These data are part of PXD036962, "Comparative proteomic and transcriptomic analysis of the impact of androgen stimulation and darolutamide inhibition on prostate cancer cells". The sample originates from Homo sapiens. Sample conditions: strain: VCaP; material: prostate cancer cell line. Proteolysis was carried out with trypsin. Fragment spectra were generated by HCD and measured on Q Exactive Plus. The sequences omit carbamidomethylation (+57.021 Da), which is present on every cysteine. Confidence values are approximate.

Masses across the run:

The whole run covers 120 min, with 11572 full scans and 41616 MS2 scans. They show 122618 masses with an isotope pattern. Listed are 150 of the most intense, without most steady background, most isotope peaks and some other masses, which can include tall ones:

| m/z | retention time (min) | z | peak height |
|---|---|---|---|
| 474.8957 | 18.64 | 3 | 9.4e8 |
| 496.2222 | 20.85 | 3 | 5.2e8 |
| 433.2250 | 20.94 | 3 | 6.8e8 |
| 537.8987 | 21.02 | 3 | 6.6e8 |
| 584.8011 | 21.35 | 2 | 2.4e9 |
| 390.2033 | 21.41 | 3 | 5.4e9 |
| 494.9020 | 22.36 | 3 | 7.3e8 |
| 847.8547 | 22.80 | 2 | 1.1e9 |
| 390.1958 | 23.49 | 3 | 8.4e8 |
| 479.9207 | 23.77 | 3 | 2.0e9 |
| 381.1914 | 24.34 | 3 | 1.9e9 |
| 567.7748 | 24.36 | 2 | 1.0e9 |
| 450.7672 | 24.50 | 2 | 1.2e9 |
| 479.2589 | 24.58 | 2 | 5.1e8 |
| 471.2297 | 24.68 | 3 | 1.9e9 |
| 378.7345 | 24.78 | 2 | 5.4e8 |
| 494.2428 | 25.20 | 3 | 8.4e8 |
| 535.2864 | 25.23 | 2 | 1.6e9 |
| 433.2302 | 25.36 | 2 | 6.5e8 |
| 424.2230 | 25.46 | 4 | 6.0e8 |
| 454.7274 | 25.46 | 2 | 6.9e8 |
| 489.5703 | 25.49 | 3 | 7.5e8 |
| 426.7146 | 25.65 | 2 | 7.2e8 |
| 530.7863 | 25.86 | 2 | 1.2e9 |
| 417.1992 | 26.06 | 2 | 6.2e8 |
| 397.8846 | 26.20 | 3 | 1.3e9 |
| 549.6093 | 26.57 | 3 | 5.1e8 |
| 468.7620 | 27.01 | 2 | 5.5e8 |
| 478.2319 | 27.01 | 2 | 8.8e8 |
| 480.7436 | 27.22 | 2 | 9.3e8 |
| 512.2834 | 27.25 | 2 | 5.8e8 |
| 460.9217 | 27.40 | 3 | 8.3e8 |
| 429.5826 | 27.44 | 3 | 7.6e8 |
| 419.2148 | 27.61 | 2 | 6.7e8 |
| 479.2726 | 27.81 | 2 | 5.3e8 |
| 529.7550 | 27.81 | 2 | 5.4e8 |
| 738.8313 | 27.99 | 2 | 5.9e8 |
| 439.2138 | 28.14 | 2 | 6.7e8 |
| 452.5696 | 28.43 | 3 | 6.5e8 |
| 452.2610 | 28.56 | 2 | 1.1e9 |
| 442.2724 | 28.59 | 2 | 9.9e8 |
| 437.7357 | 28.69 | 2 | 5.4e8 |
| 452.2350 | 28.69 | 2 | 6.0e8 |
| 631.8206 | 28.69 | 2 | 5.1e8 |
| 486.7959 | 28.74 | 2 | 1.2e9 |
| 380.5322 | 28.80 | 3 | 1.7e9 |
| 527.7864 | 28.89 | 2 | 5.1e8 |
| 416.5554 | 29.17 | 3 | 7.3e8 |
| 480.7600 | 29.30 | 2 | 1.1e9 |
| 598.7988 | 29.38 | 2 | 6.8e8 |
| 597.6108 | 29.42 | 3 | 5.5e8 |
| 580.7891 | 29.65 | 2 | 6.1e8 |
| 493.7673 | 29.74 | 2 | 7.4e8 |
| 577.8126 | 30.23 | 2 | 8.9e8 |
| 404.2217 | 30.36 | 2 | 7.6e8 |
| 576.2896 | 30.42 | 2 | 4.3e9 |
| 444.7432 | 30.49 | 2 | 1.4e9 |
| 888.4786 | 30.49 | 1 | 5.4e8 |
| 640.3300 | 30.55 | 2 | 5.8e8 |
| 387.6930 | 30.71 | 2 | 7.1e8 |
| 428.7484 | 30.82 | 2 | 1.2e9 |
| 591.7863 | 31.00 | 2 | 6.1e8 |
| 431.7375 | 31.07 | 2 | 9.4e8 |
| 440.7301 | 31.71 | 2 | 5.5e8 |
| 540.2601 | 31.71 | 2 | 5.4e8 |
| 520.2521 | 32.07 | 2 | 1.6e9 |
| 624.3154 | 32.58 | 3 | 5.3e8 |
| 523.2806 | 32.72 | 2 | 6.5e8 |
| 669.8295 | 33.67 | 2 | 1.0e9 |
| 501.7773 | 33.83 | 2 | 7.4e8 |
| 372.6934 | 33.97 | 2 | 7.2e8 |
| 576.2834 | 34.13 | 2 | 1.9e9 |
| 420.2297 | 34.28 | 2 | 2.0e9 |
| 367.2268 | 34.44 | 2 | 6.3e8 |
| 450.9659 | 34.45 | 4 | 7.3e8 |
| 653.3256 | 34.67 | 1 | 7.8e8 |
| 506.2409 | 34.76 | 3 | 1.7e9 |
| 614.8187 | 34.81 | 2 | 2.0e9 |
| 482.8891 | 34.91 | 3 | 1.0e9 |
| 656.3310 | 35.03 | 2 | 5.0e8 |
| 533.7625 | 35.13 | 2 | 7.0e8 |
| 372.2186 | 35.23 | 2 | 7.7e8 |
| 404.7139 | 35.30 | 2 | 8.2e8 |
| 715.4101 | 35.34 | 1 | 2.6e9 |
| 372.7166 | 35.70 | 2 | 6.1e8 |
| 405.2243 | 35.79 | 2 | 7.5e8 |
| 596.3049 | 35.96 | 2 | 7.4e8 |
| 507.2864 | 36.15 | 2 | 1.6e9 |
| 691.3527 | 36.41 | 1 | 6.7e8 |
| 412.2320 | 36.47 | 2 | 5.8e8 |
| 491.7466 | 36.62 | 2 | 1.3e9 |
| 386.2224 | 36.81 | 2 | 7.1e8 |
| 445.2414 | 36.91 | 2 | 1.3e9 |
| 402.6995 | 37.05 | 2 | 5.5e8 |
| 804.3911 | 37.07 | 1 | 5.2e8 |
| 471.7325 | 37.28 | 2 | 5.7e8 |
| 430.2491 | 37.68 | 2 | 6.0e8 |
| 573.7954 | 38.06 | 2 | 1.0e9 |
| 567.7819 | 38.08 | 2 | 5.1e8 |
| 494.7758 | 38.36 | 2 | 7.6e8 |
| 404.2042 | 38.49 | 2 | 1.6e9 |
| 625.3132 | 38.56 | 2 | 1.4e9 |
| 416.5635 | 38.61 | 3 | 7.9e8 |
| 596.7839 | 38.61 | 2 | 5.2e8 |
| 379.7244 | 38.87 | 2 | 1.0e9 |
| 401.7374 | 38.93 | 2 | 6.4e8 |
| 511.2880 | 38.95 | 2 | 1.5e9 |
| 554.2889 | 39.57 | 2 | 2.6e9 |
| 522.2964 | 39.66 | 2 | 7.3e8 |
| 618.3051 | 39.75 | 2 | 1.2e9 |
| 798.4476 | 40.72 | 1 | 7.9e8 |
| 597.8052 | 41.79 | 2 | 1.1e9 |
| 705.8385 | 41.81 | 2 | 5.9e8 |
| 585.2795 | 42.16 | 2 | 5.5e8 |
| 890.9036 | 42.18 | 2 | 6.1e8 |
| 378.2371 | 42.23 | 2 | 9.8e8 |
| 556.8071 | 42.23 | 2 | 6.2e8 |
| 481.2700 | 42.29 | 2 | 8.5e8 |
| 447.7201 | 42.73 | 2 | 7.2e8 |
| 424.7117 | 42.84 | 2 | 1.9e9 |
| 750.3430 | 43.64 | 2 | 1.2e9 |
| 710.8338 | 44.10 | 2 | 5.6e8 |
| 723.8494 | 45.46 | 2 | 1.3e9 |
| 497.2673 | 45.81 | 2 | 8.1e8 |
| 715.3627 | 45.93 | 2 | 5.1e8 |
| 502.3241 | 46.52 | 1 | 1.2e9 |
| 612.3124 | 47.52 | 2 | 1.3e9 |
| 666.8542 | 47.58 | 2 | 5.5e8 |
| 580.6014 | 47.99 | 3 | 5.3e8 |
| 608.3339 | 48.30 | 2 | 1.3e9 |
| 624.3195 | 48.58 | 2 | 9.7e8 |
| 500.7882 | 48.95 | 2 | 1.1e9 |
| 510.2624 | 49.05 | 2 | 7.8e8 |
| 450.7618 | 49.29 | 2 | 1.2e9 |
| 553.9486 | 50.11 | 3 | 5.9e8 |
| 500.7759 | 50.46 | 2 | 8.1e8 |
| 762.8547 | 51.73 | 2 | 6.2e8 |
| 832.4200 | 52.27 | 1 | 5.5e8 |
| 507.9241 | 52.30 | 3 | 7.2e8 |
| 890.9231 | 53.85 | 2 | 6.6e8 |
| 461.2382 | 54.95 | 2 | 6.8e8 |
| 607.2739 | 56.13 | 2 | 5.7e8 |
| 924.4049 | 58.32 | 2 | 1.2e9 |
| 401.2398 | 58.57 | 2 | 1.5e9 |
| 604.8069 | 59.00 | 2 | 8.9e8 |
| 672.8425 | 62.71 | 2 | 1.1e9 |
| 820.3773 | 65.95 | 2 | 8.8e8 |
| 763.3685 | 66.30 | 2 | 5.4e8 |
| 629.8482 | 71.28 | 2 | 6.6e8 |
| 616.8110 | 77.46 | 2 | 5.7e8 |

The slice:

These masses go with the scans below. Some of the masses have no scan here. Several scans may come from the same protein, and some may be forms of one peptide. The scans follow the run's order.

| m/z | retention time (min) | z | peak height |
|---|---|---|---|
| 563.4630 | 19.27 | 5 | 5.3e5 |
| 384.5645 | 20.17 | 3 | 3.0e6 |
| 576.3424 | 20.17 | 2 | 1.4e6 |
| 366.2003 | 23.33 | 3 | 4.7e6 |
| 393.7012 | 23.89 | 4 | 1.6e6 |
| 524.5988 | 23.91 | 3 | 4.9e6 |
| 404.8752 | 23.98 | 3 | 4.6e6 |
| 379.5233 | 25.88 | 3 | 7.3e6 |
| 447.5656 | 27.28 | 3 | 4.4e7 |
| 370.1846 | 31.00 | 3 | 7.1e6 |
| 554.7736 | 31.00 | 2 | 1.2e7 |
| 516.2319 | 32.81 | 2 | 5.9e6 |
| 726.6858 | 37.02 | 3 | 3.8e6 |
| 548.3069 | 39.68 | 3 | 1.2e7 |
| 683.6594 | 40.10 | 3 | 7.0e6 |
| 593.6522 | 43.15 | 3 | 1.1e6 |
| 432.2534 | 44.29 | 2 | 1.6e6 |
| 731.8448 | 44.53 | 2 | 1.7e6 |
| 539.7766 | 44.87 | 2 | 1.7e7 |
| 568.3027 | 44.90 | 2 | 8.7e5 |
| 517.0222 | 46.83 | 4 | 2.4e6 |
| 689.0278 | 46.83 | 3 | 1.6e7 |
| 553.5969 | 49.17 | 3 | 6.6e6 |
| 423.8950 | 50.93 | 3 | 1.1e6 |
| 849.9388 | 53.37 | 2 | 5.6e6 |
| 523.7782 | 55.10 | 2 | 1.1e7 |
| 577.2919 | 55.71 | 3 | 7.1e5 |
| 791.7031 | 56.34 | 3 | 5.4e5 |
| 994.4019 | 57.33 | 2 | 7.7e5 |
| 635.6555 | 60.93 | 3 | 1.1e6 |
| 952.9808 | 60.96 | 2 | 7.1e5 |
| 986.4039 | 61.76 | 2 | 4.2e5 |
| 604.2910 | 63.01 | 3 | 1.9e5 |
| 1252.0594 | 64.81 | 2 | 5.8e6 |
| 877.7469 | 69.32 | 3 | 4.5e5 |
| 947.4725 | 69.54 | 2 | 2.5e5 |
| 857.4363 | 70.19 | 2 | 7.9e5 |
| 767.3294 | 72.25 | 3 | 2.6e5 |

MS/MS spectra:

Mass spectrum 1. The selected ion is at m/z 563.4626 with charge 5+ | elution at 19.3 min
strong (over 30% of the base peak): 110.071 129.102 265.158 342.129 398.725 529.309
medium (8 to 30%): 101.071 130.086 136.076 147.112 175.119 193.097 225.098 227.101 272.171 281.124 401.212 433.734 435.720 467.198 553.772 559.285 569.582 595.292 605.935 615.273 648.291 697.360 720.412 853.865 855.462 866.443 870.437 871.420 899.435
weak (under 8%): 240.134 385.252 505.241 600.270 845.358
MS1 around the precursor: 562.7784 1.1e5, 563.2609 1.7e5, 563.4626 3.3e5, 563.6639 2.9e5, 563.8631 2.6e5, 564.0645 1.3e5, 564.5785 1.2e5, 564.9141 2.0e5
Candidate sequences:
1. HSNQKPSETSTDEHQHVPEDPREK isolated at M+1 - very likely, 85%
2. HSNQKPSETSTDEHQ(deam)HVPEDPREK - long shot, 5%
Protein: CWF19-like protein 2 (CWF19L2, Q2TBE0)
Fragment matches, taking the likeliest candidate:
  101.071 immonium Q
  110.071 immonium H
  129.102 y1-H2O
  130.086 y1-NH3
  147.112 y1
  225.098 b2
  227.101 int PE
  265.158 y4++
  342.129 int PED
  435.720 y7++
  467.198 b4
  505.241 b9++
  529.309 y4
  569.582 b15+++
  595.292 b5
  615.273 b16+++
  648.291 b17+++
  845.358 b15-NH3++
  853.865 b15++
  870.437 y7

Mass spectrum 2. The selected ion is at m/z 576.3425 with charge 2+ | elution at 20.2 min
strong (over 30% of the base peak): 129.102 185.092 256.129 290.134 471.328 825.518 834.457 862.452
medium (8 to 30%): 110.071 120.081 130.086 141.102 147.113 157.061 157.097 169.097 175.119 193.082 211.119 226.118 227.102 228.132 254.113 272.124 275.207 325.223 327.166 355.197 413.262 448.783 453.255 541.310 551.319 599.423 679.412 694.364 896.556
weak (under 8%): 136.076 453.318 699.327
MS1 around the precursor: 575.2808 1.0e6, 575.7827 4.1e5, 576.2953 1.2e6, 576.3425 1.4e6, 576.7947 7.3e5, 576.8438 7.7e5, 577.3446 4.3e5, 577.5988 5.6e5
Candidate sequences:
1. (fo)-QVAPEKPVKK - very likely, 90%
Protein: Activated RNA polymerase II transcriptional coactivator p15 (SUB1, P53999)
Fragment matches:
  129.102 y1-H2O
  130.086 y1-NH3
  147.113 y1
  157.061 b1
  228.132 a2
  256.129 b2
  275.207 y2
  325.223 int KPV
  327.166 b3
  355.197 int PEK
  413.262 y7++
  448.783 y8++
  453.318 y4-H2O
  471.328 y4
  551.319 int PEKPV
  599.423 y5
  679.412 int PEKPVK
  825.518 y7
  896.556 y8

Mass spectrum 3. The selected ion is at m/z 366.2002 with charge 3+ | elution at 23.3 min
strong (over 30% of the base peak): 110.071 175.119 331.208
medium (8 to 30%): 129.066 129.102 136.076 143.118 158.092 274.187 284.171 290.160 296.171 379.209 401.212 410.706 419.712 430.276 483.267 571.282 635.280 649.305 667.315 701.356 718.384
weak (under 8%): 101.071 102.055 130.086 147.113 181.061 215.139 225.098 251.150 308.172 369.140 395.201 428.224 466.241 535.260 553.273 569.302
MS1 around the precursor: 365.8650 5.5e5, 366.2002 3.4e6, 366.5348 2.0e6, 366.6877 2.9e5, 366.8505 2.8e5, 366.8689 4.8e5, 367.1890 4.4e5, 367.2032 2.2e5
Candidate sequences:
1. AGIHSSNVGVR - near certain, 99%
Protein: HEAT repeat-containing protein 3 (HEATR3, Q7Z4Q2)
Fragment matches:
  101.071 a2
  110.071 immonium H
  129.066 b2
  158.092 y1-NH3
  175.119 y1
  225.098 int HS
  251.150 int IH
  274.187 y2
  308.172 int GIH
  331.208 y3
  379.209 b4
  395.201 int GIHS
  419.712 y8-NH3++
  428.224 y8++
  430.276 y4
  466.241 b5
  535.260 b6-H2O
  553.273 b6
  649.305 b7-H2O
  667.315 b7
  701.356 y7-NH3
  718.384 y7

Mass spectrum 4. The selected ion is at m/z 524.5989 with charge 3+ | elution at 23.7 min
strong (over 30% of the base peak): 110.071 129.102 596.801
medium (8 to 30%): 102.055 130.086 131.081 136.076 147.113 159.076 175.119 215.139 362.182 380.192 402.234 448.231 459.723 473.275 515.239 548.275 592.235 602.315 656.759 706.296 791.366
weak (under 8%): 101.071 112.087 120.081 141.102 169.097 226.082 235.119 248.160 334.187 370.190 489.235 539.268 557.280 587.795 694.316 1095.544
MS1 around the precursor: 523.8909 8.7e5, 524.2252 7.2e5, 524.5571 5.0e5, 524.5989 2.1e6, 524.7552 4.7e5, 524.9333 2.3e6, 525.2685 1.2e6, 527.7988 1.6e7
Candidate sequences:
1. ELHPPATSHEAPGTK - near certain, 99%
Protein: Leucine-rich repeat-containing protein 41 (LRRC41, Q15345)
Fragment matches:
  102.055 a1
  110.071 immonium H
  129.102 y1-H2O
  130.086 y1-NH3
  131.081 int GT-CO
  141.102 int PA-CO
  147.113 y1
  159.076 int GT
  169.097 int PA
  215.139 a2
  235.119 int HP
  248.160 y2
  362.182 b3-H2O
  370.190 y7++
  380.192 b3
  402.234 y4
  473.275 y5
  539.268 y11-H2O++
  548.275 y11++
  587.795 y12-H2O++
  596.801 y12++
  602.315 y6
  1095.544 y11

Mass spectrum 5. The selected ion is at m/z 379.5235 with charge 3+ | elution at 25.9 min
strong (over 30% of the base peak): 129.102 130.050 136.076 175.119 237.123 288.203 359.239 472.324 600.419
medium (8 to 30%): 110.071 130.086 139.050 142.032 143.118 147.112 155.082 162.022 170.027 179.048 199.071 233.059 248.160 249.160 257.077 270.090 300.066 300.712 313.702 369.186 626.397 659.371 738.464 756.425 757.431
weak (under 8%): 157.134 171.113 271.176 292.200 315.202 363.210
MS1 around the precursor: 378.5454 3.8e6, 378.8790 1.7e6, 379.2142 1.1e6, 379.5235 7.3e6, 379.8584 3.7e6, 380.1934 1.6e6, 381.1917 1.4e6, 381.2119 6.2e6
Candidate sequences:
1. EYQEDLALR - very likely, 95%
Protein: RanBP-type and C3HC4-type zinc finger-containing protein 1 (RBCK1, Q9BYM8)
Fragment matches:
  136.076 immonium Y
  175.119 y1
  271.176 y2-NH3
  288.203 y2
  359.239 y3
  472.324 y4

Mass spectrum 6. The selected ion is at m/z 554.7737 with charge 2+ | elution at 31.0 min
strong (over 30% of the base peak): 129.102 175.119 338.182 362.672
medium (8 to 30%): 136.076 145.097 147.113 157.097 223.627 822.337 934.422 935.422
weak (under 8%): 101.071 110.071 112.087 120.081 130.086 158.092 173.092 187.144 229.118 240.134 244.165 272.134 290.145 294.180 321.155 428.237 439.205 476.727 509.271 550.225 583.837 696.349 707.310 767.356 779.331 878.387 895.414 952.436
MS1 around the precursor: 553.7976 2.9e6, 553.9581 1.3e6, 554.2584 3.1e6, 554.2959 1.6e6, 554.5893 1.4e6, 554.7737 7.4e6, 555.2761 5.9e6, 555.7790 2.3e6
Candidate sequences:
1. GVIDYDRDR - near certain, 99%
Protein: YLP motif-containing protein 1 (YLPM1, P49750)
Fragment matches:
  112.087 immonium R-NH3
  129.102 a2
  136.076 immonium Y
  157.097 b2
  158.092 y1-NH3
  175.119 y1
  229.118 int ID
  272.134 y2-H2O
  290.145 y2
  362.672 y5++
  428.237 y3-H2O
  476.727 y7++
  550.225 int DYDR
  707.310 y5-NH3
  822.337 y6-NH3
  934.422 b8
  935.422 y7-NH3

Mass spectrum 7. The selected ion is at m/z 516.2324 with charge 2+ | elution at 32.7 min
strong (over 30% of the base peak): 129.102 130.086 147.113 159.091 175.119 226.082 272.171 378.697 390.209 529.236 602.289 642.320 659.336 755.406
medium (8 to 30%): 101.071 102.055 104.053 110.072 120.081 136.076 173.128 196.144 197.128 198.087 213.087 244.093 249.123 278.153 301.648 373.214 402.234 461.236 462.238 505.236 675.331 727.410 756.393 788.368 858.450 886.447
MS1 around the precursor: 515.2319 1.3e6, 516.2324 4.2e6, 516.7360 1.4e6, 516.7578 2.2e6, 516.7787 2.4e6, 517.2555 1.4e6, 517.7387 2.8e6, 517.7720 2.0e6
Candidate sequences:
1. QDWPDTNR - near certain, 99%
Protein: [F-actin]-monooxygenase MICAL1 (MICAL1, Q8TDZ2)
Fragment matches:
  101.071 a1
  159.091 immonium W
  175.119 y1
  226.082 b2-H2O
  244.093 b2
  301.648 y5++
  390.209 y3
  505.236 y4
  602.289 y5
  788.368 y6

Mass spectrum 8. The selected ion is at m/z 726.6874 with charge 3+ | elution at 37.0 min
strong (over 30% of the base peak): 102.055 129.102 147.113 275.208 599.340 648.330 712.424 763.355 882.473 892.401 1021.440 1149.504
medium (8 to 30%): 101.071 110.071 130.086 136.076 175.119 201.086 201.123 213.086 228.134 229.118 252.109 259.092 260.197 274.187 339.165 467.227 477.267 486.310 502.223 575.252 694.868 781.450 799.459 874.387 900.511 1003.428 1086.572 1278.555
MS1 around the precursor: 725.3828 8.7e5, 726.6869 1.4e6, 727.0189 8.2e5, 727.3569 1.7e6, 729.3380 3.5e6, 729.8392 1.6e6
Candidate sequences:
1. KLEEVLSTEGAEEN(deam)GNSDKK - near certain, 98%
Protein: Protein phosphatase 1G (PPM1G, O15355)
Fragment matches:
  102.055 immonium E
  129.102 y1-H2O
  130.086 y1-NH3
  147.113 y1
  201.086 int AE
  201.123 int LS
  229.118 int EV
  259.092 int EE
  275.208 y2
  477.267 y4
  502.223 y9-H2O++
  575.252 y11++
  599.340 b5
  648.330 y6
  712.424 b6
  763.355 y7
  781.450 b7-H2O
  799.459 b7
  874.387 y8-H2O
  892.401 y8
  900.511 b8
  1003.428 y9-H2O
  1021.440 y9
  1086.572 b10
  1149.504 y11
  1278.555 y12

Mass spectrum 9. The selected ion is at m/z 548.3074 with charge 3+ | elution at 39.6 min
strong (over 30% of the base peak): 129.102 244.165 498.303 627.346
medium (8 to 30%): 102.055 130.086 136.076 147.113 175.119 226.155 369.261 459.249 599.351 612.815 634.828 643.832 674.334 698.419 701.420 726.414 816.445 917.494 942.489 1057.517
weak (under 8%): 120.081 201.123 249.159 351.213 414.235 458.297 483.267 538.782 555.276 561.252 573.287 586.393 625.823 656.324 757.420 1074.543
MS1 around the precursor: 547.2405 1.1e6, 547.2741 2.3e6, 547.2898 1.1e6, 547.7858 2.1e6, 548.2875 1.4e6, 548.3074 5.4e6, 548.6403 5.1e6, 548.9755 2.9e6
Candidate sequences:
1. RLVEEVTDDKTLPK - near certain, 99%
Protein: Guanosine-3',5'-bis(diphosphate) 3'-pyrophosphohydrolase MESH1 (HDDC3, Q8N4P3)
Fragment matches:
  102.055 immonium E
  129.102 y1-H2O
  130.086 y1-NH3
  147.113 y1
  201.123 int VT
  226.155 y2-H2O
  244.165 y2
  351.213 y6++
  369.261 b3
  414.235 b7++
  458.297 y4
  459.249 y8++
  498.303 b4
  586.393 y5
  599.351 a5
  627.346 b5
  634.828 b11-H2O++
  643.832 b11++
  698.419 a6
  701.420 y6
  726.414 b6
  816.445 y7
  917.494 y8
  942.489 b8
  1057.517 b9

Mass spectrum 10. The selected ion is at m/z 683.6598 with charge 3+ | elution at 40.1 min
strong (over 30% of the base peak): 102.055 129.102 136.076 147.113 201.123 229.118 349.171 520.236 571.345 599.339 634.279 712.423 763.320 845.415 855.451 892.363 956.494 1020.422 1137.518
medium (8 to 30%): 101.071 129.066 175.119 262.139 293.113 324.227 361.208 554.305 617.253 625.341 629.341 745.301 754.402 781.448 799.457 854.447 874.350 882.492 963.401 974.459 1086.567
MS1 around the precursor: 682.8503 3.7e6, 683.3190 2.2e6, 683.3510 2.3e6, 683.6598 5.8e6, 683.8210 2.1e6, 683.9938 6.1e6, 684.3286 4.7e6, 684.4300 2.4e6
Against scan 8, the neutral mass is about 129.08 Da lighter. Recurring here: scan 8's b5, b6, b7, b10 and y1. Moved by the same mass: that scan's y7 to 634.279 (y6 here), y8 to 763.320 (y7 here), y9 to 892.363 (y8 here), y11 to 1020.422 (y10 here).
Candidate sequences:
1. KLEEVLSTEGAEENGNSDK - near certain, 99%
Protein: Protein phosphatase 1G (PPM1G, O15355)
Fragment matches:
  101.071 int GA-CO
  102.055 immonium E
  129.066 int GA
  129.102 y1-H2O
  147.113 y1
  201.123 int LS
  229.118 int EV
  262.139 y2
  349.171 y3
  520.236 y5
  571.345 a5
  599.339 b5
  617.253 y6-NH3
  634.279 y6
  712.423 b6
  763.320 y7
  781.448 b7-H2O
  799.457 b7
  874.350 y8-H2O
  882.492 b8-H2O
  892.363 y8
  963.401 y9
  1020.422 y10
  1086.567 b10

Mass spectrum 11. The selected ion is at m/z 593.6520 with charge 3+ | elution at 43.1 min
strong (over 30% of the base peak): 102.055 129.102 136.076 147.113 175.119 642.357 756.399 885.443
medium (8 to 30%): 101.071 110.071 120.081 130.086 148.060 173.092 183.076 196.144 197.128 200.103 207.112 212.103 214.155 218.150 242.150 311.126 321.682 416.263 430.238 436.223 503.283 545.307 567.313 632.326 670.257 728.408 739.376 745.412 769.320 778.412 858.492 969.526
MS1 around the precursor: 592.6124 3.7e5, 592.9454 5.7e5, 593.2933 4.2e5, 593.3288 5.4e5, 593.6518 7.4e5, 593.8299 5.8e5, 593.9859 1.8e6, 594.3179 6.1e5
Candidate sequences:
1. QLVKDPNVENPEQIR - near certain, 99%
Protein: Telomerase-binding protein EST1A (SMG6, Q86US8)
Fragment matches:
  101.071 a1
  102.055 immonium E
  175.119 y1
  212.103 int PN
  214.155 a2
  242.150 b2
  321.682 y5++
  416.263 y3
  545.307 y4
  567.313 b5-NH3
  642.357 y5
  739.376 y6-NH3
  756.399 y6
  778.412 b7-NH3
  885.443 y7

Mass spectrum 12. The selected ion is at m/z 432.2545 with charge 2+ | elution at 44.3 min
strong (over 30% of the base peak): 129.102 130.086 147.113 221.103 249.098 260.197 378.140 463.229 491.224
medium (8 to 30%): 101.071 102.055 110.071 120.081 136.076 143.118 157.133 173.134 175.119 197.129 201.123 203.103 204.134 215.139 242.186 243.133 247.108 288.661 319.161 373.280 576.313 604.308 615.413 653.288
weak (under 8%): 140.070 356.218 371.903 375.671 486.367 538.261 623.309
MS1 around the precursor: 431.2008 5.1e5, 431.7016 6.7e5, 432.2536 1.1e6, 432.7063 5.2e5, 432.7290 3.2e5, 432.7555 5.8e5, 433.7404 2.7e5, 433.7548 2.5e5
Candidate sequences:
1. (pyro)-QHEIILK - near certain, 99%
Protein: YLP motif-containing protein 1 (YLPM1, P49750)
Fragment matches:
  101.071 immonium Q
  102.055 immonium E
  110.071 immonium H
  129.102 y1-H2O
  130.086 y1-NH3
  147.113 y1
  215.139 int EI-CO
  221.103 a2
  242.186 y2-H2O
  243.133 int EI
  249.098 b2
  260.197 y2
  356.218 int EII
  373.280 y3
  378.140 b3
  463.229 a4
  486.367 y4
  491.224 b4
  576.313 a5
  604.308 b5

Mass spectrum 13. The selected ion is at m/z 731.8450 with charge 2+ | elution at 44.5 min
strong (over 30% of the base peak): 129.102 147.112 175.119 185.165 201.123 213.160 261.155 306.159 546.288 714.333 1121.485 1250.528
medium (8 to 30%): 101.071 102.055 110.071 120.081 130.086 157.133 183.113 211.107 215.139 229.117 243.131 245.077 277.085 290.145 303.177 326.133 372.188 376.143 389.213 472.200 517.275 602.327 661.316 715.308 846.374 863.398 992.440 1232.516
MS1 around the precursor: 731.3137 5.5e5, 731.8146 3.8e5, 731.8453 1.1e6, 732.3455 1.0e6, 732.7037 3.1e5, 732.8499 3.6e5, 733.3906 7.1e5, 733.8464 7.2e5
Candidate sequences:
1. VIEEEW(diox)QQVDR - very likely, 90%
Protein: Lamina-associated polypeptide 2, isoform alpha (TMPO, P42166)
Fragment matches:
  101.071 immonium Q
  102.055 immonium E
  175.119 y1
  185.165 a2
  213.160 b2
  215.139 int IE-CO
  243.131 int IE
  290.145 y2
  372.188 y3-NH3
  389.213 y3
  517.275 y4
  846.374 y6-NH3
  863.398 y6
  992.440 y7
  1121.485 y8
  1232.516 y9-H2O
  1250.528 y9

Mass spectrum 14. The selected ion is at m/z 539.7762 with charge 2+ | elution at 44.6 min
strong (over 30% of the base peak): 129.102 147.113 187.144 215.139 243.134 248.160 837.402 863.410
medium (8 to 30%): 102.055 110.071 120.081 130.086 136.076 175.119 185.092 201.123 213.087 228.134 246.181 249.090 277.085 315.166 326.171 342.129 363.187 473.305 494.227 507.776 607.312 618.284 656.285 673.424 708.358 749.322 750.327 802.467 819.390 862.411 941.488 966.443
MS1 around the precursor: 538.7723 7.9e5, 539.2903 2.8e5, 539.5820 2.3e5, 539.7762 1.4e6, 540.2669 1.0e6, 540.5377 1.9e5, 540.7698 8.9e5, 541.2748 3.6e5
Candidate sequences:
1. M(ox)EESLNIVK - near certain, 99%
Protein: Vacuolar fusion protein CCZ1 homolog (CCZ1, P86791)
Fragment matches:
  102.055 immonium E
  129.102 y1-H2O
  130.086 y1-NH3
  147.113 y1
  213.087 b2-CH4SO
  246.181 y2
  249.090 a2
  277.085 b2
  315.166 int SLN
  342.129 b3-CH4SO
  473.305 y4
  507.776 prec-CH4SO++
  656.285 b6-CH4SO
  673.424 y6
  802.467 y7

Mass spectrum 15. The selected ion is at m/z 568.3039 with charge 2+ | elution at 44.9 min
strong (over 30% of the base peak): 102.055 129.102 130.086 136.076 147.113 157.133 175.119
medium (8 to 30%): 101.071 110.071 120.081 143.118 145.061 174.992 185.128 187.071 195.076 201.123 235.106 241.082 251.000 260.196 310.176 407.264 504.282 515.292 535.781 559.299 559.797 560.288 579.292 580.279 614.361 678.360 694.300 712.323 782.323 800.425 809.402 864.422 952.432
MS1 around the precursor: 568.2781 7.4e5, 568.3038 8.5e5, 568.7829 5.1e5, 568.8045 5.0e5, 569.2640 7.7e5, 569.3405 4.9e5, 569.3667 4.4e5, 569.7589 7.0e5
Candidate sequences:
1. QEDDKLFLK - near certain, 99%
Protein: Large neutral amino acids transporter small subunit 4 (SLC43A2, Q8N370)
Fragment matches:
  101.071 a1
  102.055 immonium E
  120.081 immonium F
  129.102 y1-H2O
  130.086 y1-NH3
  147.113 y1
  241.082 b2-NH3
  260.196 y2
  407.264 y3
  504.282 y8++
  559.299 prec-H2O++
  559.797 prec-NH3++
  712.323 b6-NH3

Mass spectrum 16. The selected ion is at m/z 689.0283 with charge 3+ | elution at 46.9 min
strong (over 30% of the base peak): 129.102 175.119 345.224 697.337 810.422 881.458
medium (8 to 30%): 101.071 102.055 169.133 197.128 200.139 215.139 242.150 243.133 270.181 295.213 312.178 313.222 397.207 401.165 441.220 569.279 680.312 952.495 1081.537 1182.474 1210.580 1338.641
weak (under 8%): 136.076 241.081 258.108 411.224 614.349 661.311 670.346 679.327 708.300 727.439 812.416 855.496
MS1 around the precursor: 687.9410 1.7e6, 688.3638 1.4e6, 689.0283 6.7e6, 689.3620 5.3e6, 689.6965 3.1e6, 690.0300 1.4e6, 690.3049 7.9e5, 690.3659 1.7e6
Candidate sequences:
1. AKLEATLQEEAAIQQEHR - near certain, 99%
Protein: Mitochondrial proton/calcium exchanger protein (LETM1, O95202)
Fragment matches:
  101.071 immonium Q
  102.055 immonium E
  175.119 y1
  197.128 int TL-H2O
  200.139 b2
  215.139 int TL
  242.150 int LQ
  243.133 int LE
  258.108 int QE
  295.213 b3-H2O
  312.178 y2
  313.222 b3
  401.165 int EEAA
  441.220 y3
  569.279 y4
  614.349 b6
  661.311 y11-NH3++
  679.327 y5-H2O
  680.312 y5-NH3
  697.337 y5
  727.439 b7
  810.422 y6
  855.496 b8
  881.458 y7
  952.495 y8
  1081.537 y9
  1210.580 y10
  1338.641 y11

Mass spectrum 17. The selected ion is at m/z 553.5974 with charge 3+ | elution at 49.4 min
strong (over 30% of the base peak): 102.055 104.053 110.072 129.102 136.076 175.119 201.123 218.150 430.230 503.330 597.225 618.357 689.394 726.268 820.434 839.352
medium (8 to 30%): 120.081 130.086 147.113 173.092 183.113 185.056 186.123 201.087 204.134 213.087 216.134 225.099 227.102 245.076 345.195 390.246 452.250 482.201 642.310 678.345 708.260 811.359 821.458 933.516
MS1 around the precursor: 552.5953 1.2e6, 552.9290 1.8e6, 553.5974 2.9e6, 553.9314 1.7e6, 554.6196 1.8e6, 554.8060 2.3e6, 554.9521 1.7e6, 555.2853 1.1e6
Candidate sequences:
1. HSEQDELMADISKR - near certain, 99%
Protein: Melanoma inhibitory activity protein 2 (MIA2, Q96PC5)
Fragment matches:
  102.055 immonium E
  104.053 immonium M
  110.072 immonium H
  175.119 y1
  183.113 int IS-H2O
  201.123 int IS
  216.134 int SK
  225.099 b2
  245.076 int DE
  390.246 y3
  482.201 b4
  503.330 y4
  597.225 b5
  618.357 y5
  689.394 y6
  708.260 b6-H2O
  726.268 b6
  811.359 a7
  820.434 y7
  839.352 b7
  933.516 y8

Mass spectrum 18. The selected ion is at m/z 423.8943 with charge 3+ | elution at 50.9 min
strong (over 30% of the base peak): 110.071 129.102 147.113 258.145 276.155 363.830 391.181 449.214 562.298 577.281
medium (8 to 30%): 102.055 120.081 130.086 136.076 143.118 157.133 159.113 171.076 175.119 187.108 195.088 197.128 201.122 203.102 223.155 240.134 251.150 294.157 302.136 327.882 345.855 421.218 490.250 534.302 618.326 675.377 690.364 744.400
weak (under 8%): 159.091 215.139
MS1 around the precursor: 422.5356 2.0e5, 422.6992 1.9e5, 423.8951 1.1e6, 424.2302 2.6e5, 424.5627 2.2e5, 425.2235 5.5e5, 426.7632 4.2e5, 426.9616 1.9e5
Candidate sequences:
1. ESIHILSVDEK - near certain, 99%
Protein: CWF19-like protein 2 (CWF19L2, Q2TBE0)
Fragment matches:
  102.055 a1
  110.071 immonium H
  129.102 y1-H2O
  130.086 y1-NH3
  147.113 y1
  159.113 int SV-CO
  187.108 int SV
  201.122 int SI
  223.155 int IH-CO
  251.150 int IH
  258.145 y2-H2O
  276.155 y2
  302.136 int SVD
  391.181 y3
  449.214 b4-H2O
  490.250 y4
  562.298 b5-H2O
  577.281 y5
  675.377 b6-H2O
  690.364 y6

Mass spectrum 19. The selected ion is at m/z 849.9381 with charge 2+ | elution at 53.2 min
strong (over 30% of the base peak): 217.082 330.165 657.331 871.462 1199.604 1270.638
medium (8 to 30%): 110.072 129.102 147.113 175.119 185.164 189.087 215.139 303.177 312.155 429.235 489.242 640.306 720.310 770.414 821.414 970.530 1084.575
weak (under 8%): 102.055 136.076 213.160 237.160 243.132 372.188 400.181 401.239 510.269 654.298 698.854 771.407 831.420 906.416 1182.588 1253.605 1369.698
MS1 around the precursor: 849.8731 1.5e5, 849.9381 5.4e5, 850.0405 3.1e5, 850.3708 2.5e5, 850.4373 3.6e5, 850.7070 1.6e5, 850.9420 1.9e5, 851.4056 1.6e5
Candidate sequences:
1. SELVAN(deam)NVTLPAGEQR - near certain, 98%
Protein: Lamina-associated polypeptide 2, isoform alpha (TMPO, P42166)
Fragment matches:
  102.055 immonium E
  175.119 y1
  185.164 int LV-CO
  189.087 a2
  213.160 int LV
  215.139 int TL
  217.082 b2
  243.132 int EL
  303.177 y2
  312.155 b3-H2O
  330.165 b3
  400.181 int VAN(deam)N
  401.239 a4
  429.235 b4
  489.242 y4
  640.306 y6-NH3
  657.331 y6
  770.414 y7
  871.462 y8
  970.530 y9
  1084.575 y10
  1199.604 y11
  1253.605 y12-NH3
  1270.638 y12
  1369.698 y13

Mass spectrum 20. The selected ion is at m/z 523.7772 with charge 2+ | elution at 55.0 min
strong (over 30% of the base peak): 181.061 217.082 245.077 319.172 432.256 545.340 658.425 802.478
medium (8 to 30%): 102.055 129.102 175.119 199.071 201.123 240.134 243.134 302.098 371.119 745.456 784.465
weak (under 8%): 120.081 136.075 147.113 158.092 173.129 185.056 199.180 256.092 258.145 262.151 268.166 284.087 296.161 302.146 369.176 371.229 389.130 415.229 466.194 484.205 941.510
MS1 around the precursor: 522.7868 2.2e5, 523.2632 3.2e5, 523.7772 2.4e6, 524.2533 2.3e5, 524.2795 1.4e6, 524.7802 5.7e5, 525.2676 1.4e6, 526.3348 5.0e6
Candidate sequences:
1. DEGSLLLGSR - near certain, 99%
Protein: Leucine-rich repeat-containing protein 41 (LRRC41, Q15345)
Fragment matches:
  102.055 immonium E
  158.092 y1-NH3
  173.129 int SL-CO
  175.119 y1
  201.123 int SL
  217.082 a2
  240.134 int GSL-H2O
  245.077 b2
  258.145 int GSL
  262.151 y2
  284.087 b3-H2O
  302.098 b3
  302.146 y3-NH3
  319.172 y3
  371.119 b4-H2O
  371.229 int GSLL
  389.130 b4
  415.229 y4-NH3
  432.256 y4
  484.205 b5-H2O
  545.340 y5
  658.425 y6
  745.456 y7
  784.465 y8-H2O
  802.478 y8

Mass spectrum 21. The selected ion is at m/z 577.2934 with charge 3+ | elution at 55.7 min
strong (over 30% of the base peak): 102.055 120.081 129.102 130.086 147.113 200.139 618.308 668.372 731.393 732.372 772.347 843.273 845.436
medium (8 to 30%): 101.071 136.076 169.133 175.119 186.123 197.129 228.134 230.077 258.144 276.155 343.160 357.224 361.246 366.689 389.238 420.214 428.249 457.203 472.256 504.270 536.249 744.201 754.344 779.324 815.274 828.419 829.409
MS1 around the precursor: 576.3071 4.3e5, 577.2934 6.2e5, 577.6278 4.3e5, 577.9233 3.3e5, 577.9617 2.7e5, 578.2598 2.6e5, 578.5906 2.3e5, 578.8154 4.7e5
Candidate sequences:
1. GKLEDGDGINLNDIEK - near certain, 99%
Protein: CBP80/20-dependent translation initiation factor (CTIF, O43310)
Fragment matches:
  102.055 immonium E
  129.102 y1-H2O
  130.086 y1-NH3
  147.113 y1
  186.123 b2
  230.077 int GDG
  258.144 y2-H2O
  276.155 y2
  343.160 int LND
  389.238 y3
  428.249 b4
  457.203 int NLND
  504.270 y4
  618.308 y5
  731.393 y6
  772.347 b8
  845.436 y7

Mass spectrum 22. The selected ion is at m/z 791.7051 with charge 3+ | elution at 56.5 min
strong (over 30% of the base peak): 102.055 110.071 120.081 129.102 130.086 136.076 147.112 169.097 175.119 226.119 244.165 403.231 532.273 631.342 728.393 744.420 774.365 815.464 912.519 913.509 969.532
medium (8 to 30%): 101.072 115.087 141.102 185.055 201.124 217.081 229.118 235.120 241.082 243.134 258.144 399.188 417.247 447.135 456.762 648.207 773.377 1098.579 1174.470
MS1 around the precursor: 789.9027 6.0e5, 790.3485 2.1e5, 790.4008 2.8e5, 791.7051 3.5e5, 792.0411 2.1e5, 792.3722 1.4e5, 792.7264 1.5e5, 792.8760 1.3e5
Candidate sequences:
1. DSDENSKPSVDTEGPALVEIDR - near certain, 99%
Protein: Melanoma inhibitory activity protein 2 (MIA2, Q96PC5)
Fragment matches:
  102.055 immonium E
  175.119 y1
  185.055 b2-H2O
  226.119 int GPA
  399.188 int PSVD
  403.231 y3
  447.135 b4
  456.762 y8++
  532.273 y4
  631.342 y5
  648.207 b6
  744.420 y6
  815.464 y7
  912.519 y8
  969.532 y9
  1098.579 y10
  1174.470 b11

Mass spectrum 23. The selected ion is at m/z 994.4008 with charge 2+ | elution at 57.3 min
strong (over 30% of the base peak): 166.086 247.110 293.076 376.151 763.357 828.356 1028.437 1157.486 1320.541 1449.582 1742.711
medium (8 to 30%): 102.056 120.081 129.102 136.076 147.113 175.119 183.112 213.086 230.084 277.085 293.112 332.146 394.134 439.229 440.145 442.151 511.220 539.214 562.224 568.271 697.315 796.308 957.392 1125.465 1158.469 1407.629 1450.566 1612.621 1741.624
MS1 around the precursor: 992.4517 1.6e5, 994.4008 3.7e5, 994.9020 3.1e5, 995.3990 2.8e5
Candidate sequences:
1. VM(ox)EYEYEAEMEETYR - near certain, 99%
Protein: YLP motif-containing protein 1 (YLPM1, P49750)
Fragment matches:
  102.056 immonium E
  136.076 immonium Y
  175.119 y1
  183.112 b2-CH4SO
  247.110 b2
  277.085 int M(ox)E
  293.112 int EY
  376.151 b3
  439.229 y3
  440.145 int M(ox)EY
  511.220 a4
  539.214 b4
  568.271 y4
  697.315 y5
  828.356 y6
  957.392 y7
  1028.437 y8
  1157.486 y9
  1320.541 y10
  1449.582 y11

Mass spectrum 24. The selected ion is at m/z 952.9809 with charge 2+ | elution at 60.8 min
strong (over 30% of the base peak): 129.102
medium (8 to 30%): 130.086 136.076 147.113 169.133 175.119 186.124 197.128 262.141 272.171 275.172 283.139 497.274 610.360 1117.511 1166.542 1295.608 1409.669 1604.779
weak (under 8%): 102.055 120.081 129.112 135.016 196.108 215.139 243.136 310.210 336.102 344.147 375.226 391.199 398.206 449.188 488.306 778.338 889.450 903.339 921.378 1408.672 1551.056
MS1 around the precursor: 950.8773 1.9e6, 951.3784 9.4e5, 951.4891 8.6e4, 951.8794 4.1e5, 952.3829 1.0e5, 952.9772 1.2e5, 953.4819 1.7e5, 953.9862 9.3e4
Candidate sequences:
1. DGKPVIEYQEEELLDK - near certain, 99%
Protein: Vacuolar fusion protein CCZ1 homolog (CCZ1, P86791)
Fragment matches:
  102.055 immonium E
  129.102 y1-H2O
  130.086 y1-NH3
  136.076 immonium Y
  147.113 y1
  262.141 y2
  283.139 b3-H2O
  375.226 y3
  398.206 b4
  488.306 y4
  497.274 b5
  610.360 b6
  1166.542 y9
  1295.608 y10
  1408.672 y11
  1604.779 y13

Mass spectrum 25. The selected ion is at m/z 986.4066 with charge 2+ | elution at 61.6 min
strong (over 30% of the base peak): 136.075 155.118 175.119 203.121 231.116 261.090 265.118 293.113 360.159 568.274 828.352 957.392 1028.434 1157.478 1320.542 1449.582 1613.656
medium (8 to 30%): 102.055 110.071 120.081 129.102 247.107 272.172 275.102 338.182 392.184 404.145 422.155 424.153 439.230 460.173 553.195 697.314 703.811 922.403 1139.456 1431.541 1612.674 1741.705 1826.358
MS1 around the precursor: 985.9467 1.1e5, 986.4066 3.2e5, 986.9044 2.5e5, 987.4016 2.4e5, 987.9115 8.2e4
Relative to scan 23, the neutral mass is about 15.99 Da lighter. The peaks in common include that scan's y4, y5, y6, y7, y8, y9, y10 and y11. Shifted by that mass: that scan's b2 to 231.116, b3 to 360.159.
Candidate sequences:
1. VMEYEYEAEMEETYR - near certain, 99%
Protein: YLP motif-containing protein 1 (YLPM1, P49750)
Fragment matches:
  102.055 immonium E
  136.075 immonium Y
  175.119 y1
  203.121 a2
  231.116 b2
  247.107 int TY-H2O
  261.090 int ME
  265.118 int TY
  275.102 int EY-H2O
  293.113 int EY
  338.182 y2
  360.159 b3
  404.145 int EYE-H2O
  422.155 int EYE
  424.153 int MEY
  439.230 y3
  553.195 int MEYE
  568.274 y4
  697.314 y5
  828.352 y6
  957.392 y7
  1028.434 y8
  1139.456 y9-H2O
  1157.478 y9
  1320.542 y10
  1449.582 y11

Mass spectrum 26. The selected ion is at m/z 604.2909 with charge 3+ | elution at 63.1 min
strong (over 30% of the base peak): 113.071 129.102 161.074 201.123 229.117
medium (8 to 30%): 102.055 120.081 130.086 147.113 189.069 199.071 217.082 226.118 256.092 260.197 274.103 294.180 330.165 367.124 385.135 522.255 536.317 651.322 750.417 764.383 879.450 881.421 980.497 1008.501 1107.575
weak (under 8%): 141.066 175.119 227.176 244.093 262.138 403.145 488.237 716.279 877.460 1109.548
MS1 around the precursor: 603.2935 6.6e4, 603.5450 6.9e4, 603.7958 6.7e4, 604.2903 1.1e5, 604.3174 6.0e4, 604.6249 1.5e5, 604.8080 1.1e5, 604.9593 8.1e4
Candidate sequences:
1. GMEGSEIVEEDVNKFK - near certain, 99%
Protein: Clusterin-associated protein 1 (CLUAP1, Q96AJ1)
Fragment matches:
  102.055 immonium E
  120.081 immonium F
  129.102 y1-H2O
  130.086 y1-NH3
  147.113 y1
  161.074 a2
  189.069 b2
  256.092 int EGS-H2O
  274.103 int EGS
  294.180 y2
  330.165 int SEI
  403.145 int EGSE
  536.317 y4
  750.417 y6
  879.450 y7
  1008.501 y8
  1107.575 y9

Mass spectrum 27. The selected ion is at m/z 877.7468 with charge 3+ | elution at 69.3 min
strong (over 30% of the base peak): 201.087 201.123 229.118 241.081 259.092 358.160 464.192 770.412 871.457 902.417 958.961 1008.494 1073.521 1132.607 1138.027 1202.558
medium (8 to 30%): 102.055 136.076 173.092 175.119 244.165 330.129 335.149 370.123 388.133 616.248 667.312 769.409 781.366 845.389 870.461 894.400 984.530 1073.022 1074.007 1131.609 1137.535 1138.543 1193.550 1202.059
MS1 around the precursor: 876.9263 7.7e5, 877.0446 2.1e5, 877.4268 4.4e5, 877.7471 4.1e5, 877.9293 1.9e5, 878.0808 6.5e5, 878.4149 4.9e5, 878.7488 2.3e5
Candidate sequences:
1. VEEEEVLNQVEQLRVEEDECR - near certain, 99%
Protein: Telomerase-binding protein EST1A (SMG6, Q86US8)
Fragment matches:
  102.055 immonium E
  175.119 y1
  201.123 a2
  229.118 b2
  241.081 int EE-H2O
  259.092 int EE
  335.149 y2
  358.160 b3
  370.123 int EEE-H2O
  388.133 int EEE
  464.192 y3
  616.248 b5
  667.312 y10++
  781.366 y12++
  845.389 y13++
  902.417 y14++
  958.961 y15++
  1008.494 y16++
  1073.022 y17++
  1073.521 y17++ isotope
  1137.535 y18++
  1138.027 y18++ isotope
  1193.550 y19-NH3++
  1202.059 y19++
  1202.558 y19++ isotope

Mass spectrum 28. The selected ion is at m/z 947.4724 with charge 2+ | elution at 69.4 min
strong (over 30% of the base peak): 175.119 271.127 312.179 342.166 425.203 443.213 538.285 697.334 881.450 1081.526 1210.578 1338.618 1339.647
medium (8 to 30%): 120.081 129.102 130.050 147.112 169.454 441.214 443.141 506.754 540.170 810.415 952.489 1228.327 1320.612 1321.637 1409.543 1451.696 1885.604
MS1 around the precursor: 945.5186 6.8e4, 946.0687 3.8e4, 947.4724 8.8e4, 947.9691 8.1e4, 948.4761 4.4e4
Compared with scan 16, this peptide measures about 171.13 Da lighter. Shared peaks include that scan's y3, y5, y6, y7, y8, y9, y10 and y11. Shifted by that mass: scan 16's b6 to 443.213 (b4 here).
Candidate sequences:
1. (fo)-LEATLQEEAAIQQEHR - very likely, 90%
Protein: Mitochondrial proton/calcium exchanger protein (LETM1, O95202)
Fragment matches:
  175.119 y1
  271.127 b2
  312.179 y2
  342.166 b3
  425.203 b4-H2O
  441.214 y3
  443.213 b4
  538.285 b5-H2O
  697.334 y5
  810.415 y6
  881.450 y7
  952.489 y8
  1081.526 y9
  1210.578 y10
  1320.612 y11-H2O
  1321.637 y11-NH3
  1338.618 y11
  1451.696 y12

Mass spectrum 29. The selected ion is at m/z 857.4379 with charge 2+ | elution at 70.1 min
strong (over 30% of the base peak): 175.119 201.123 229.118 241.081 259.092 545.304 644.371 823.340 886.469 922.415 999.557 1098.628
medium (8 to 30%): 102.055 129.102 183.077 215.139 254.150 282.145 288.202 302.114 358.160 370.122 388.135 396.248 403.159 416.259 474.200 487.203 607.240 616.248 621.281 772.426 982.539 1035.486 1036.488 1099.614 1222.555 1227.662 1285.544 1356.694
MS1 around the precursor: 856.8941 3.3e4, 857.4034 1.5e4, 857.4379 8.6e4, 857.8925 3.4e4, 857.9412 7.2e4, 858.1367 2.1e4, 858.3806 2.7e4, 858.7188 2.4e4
Against scan 27, the neutral mass is about 917.36 Da lighter. Recurring here: that scan's b2, b3, b5 and y1.
Candidate sequences:
1. VEEEEVLNQVEQLR - near certain, 99%
Protein: Telomerase-binding protein EST1A (SMG6, Q86US8)
Fragment matches:
  102.055 immonium E
  175.119 y1
  201.123 a2
  229.118 b2
  241.081 int EE-H2O
  259.092 int EE
  288.202 y2
  358.160 b3
  370.122 int EEE-H2O
  388.135 int EEE
  416.259 y3
  487.203 b4
  545.304 y4
  616.248 b5
  644.371 y5
  772.426 y6
  886.469 y7
  982.539 y8-NH3
  999.557 y8
  1098.628 y9
  1227.662 y10
  1356.694 y11

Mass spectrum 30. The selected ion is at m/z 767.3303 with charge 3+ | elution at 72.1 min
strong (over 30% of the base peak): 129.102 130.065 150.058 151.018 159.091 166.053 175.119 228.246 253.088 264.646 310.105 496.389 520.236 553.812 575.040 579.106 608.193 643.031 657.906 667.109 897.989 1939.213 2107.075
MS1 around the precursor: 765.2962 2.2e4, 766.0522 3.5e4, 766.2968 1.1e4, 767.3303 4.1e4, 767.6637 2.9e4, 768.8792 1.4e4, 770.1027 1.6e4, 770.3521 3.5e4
Candidate sequences: no peptide assigned

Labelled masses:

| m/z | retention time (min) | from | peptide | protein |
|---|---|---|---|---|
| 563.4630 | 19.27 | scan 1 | HSNQKPSETSTDEHQHVPEDPREK isolated at M+1 | CWF19L2 |
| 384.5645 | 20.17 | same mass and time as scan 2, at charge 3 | (fo)-QVAPEKPVKK | SUB1 |
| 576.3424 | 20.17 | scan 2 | (fo)-QVAPEKPVKK | SUB1 |
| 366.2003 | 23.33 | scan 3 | AGIHSSNVGVR | HEATR3 |
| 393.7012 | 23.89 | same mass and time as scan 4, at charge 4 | ELHPPATSHEAPGTK | LRRC41 |
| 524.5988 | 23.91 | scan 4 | ELHPPATSHEAPGTK | LRRC41 |
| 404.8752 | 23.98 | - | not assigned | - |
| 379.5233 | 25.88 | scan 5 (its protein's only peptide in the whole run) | EYQEDLALR | RBCK1 (rests on one peptide) |
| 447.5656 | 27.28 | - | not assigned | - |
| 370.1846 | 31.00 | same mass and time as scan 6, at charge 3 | GVIDYDRDR | YLPM1 |
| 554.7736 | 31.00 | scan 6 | GVIDYDRDR | YLPM1 |
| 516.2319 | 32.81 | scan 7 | QDWPDTNR | MICAL1 |
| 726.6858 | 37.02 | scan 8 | KLEEVLSTEGAEEN(deam)GNSDKK | PPM1G |
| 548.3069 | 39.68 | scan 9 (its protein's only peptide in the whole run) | RLVEEVTDDKTLPK | HDDC3 (rests on one peptide) |
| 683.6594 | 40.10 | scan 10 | KLEEVLSTEGAEENGNSDK | PPM1G |
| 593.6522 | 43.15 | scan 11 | QLVKDPNVENPEQIR | SMG6 |
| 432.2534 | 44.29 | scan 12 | (pyro)-QHEIILK | YLPM1 |
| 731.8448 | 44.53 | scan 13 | VIEEEW(diox)QQVDR | TMPO |
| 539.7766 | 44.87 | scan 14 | M(ox)EESLNIVK | CCZ1 |
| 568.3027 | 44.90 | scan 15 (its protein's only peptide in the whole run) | QEDDKLFLK | SLC43A2 (rests on one peptide) |
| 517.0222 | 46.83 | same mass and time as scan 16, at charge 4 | AKLEATLQEEAAIQQEHR | LETM1 |
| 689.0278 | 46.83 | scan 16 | AKLEATLQEEAAIQQEHR | LETM1 |
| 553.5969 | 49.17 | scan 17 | HSEQDELMADISKR | MIA2 |
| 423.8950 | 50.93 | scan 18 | ESIHILSVDEK | CWF19L2 |
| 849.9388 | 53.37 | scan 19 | SELVAN(deam)NVTLPAGEQR | TMPO |
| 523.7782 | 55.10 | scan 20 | DEGSLLLGSR | LRRC41 |
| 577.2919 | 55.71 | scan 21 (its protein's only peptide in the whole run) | GKLEDGDGINLNDIEK | CTIF (rests on one peptide) |
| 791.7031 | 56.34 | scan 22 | DSDENSKPSVDTEGPALVEIDR | MIA2 |
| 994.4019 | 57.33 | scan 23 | VM(ox)EYEYEAEMEETYR | YLPM1 |
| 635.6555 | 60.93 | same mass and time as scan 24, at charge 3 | DGKPVIEYQEEELLDK | CCZ1 |
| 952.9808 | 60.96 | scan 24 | DGKPVIEYQEEELLDK | CCZ1 |
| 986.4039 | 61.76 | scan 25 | VMEYEYEAEMEETYR | YLPM1 |
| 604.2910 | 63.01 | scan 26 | GMEGSEIVEEDVNKFK | CLUAP1 |
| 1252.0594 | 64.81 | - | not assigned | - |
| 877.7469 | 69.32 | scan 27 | VEEEEVLNQVEQLRVEEDECR | SMG6 |
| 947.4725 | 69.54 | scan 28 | (fo)-LEATLQEEAAIQQEHR | LETM1 |
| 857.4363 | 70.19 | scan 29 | VEEEEVLNQVEQLR | SMG6 |
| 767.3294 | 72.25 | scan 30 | not assigned | - |

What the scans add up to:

- Scans 1 and 18: 2 peptides of CWF19-like protein 2 (CWF19L2, Q2TBE0). These scans cover residues 430-453 and 483-493 of its 894 residues.
- Scans 4 and 20: 2 peptides of Leucine-rich repeat-containing protein 41 (LRRC41, Q15345). These scans cover residues 278-287 and 341-355 of its 812 residues.
- Scans 6, 12, 23 and 25: 3 peptides of YLP motif-containing protein 1 (YLPM1, P49750). These scans cover residues 1452-1458, 1724-1732 and 1896-1910 of its 2146 residues.
- Scans 8 and 10: 2 peptides of Protein phosphatase 1G (PPM1G, O15355). These scans cover residues 521-540 of its 546 residues.
- Scans 11, 27 and 29: 3 peptides of Telomerase-binding protein EST1A (SMG6, Q86US8). These scans cover residues 163-183 and 657-671 of its 1419 residues.
- Scans 13 and 19: 2 peptides of Lamina-associated polypeptide 2, isoform alpha (TMPO, P42166). These scans cover residues 18-33 and 501-511 of its 694 residues.
- Scans 14 and 24: 2 peptides of Vacuolar fusion protein CCZ1 homolog (CCZ1, P86791). These scans cover residues 117-132 and 213-221 of its 482 residues.
- Scans 16 and 28: 2 peptides of Mitochondrial proton/calcium exchanger protein (LETM1, O95202). These scans cover residues 464-481 of its 739 residues.
- Scans 17 and 22: 2 peptides of Melanoma inhibitory activity protein 2 (MIA2, Q96PC5). These scans cover residues 547-568 and 767-780 of its 1412 residues.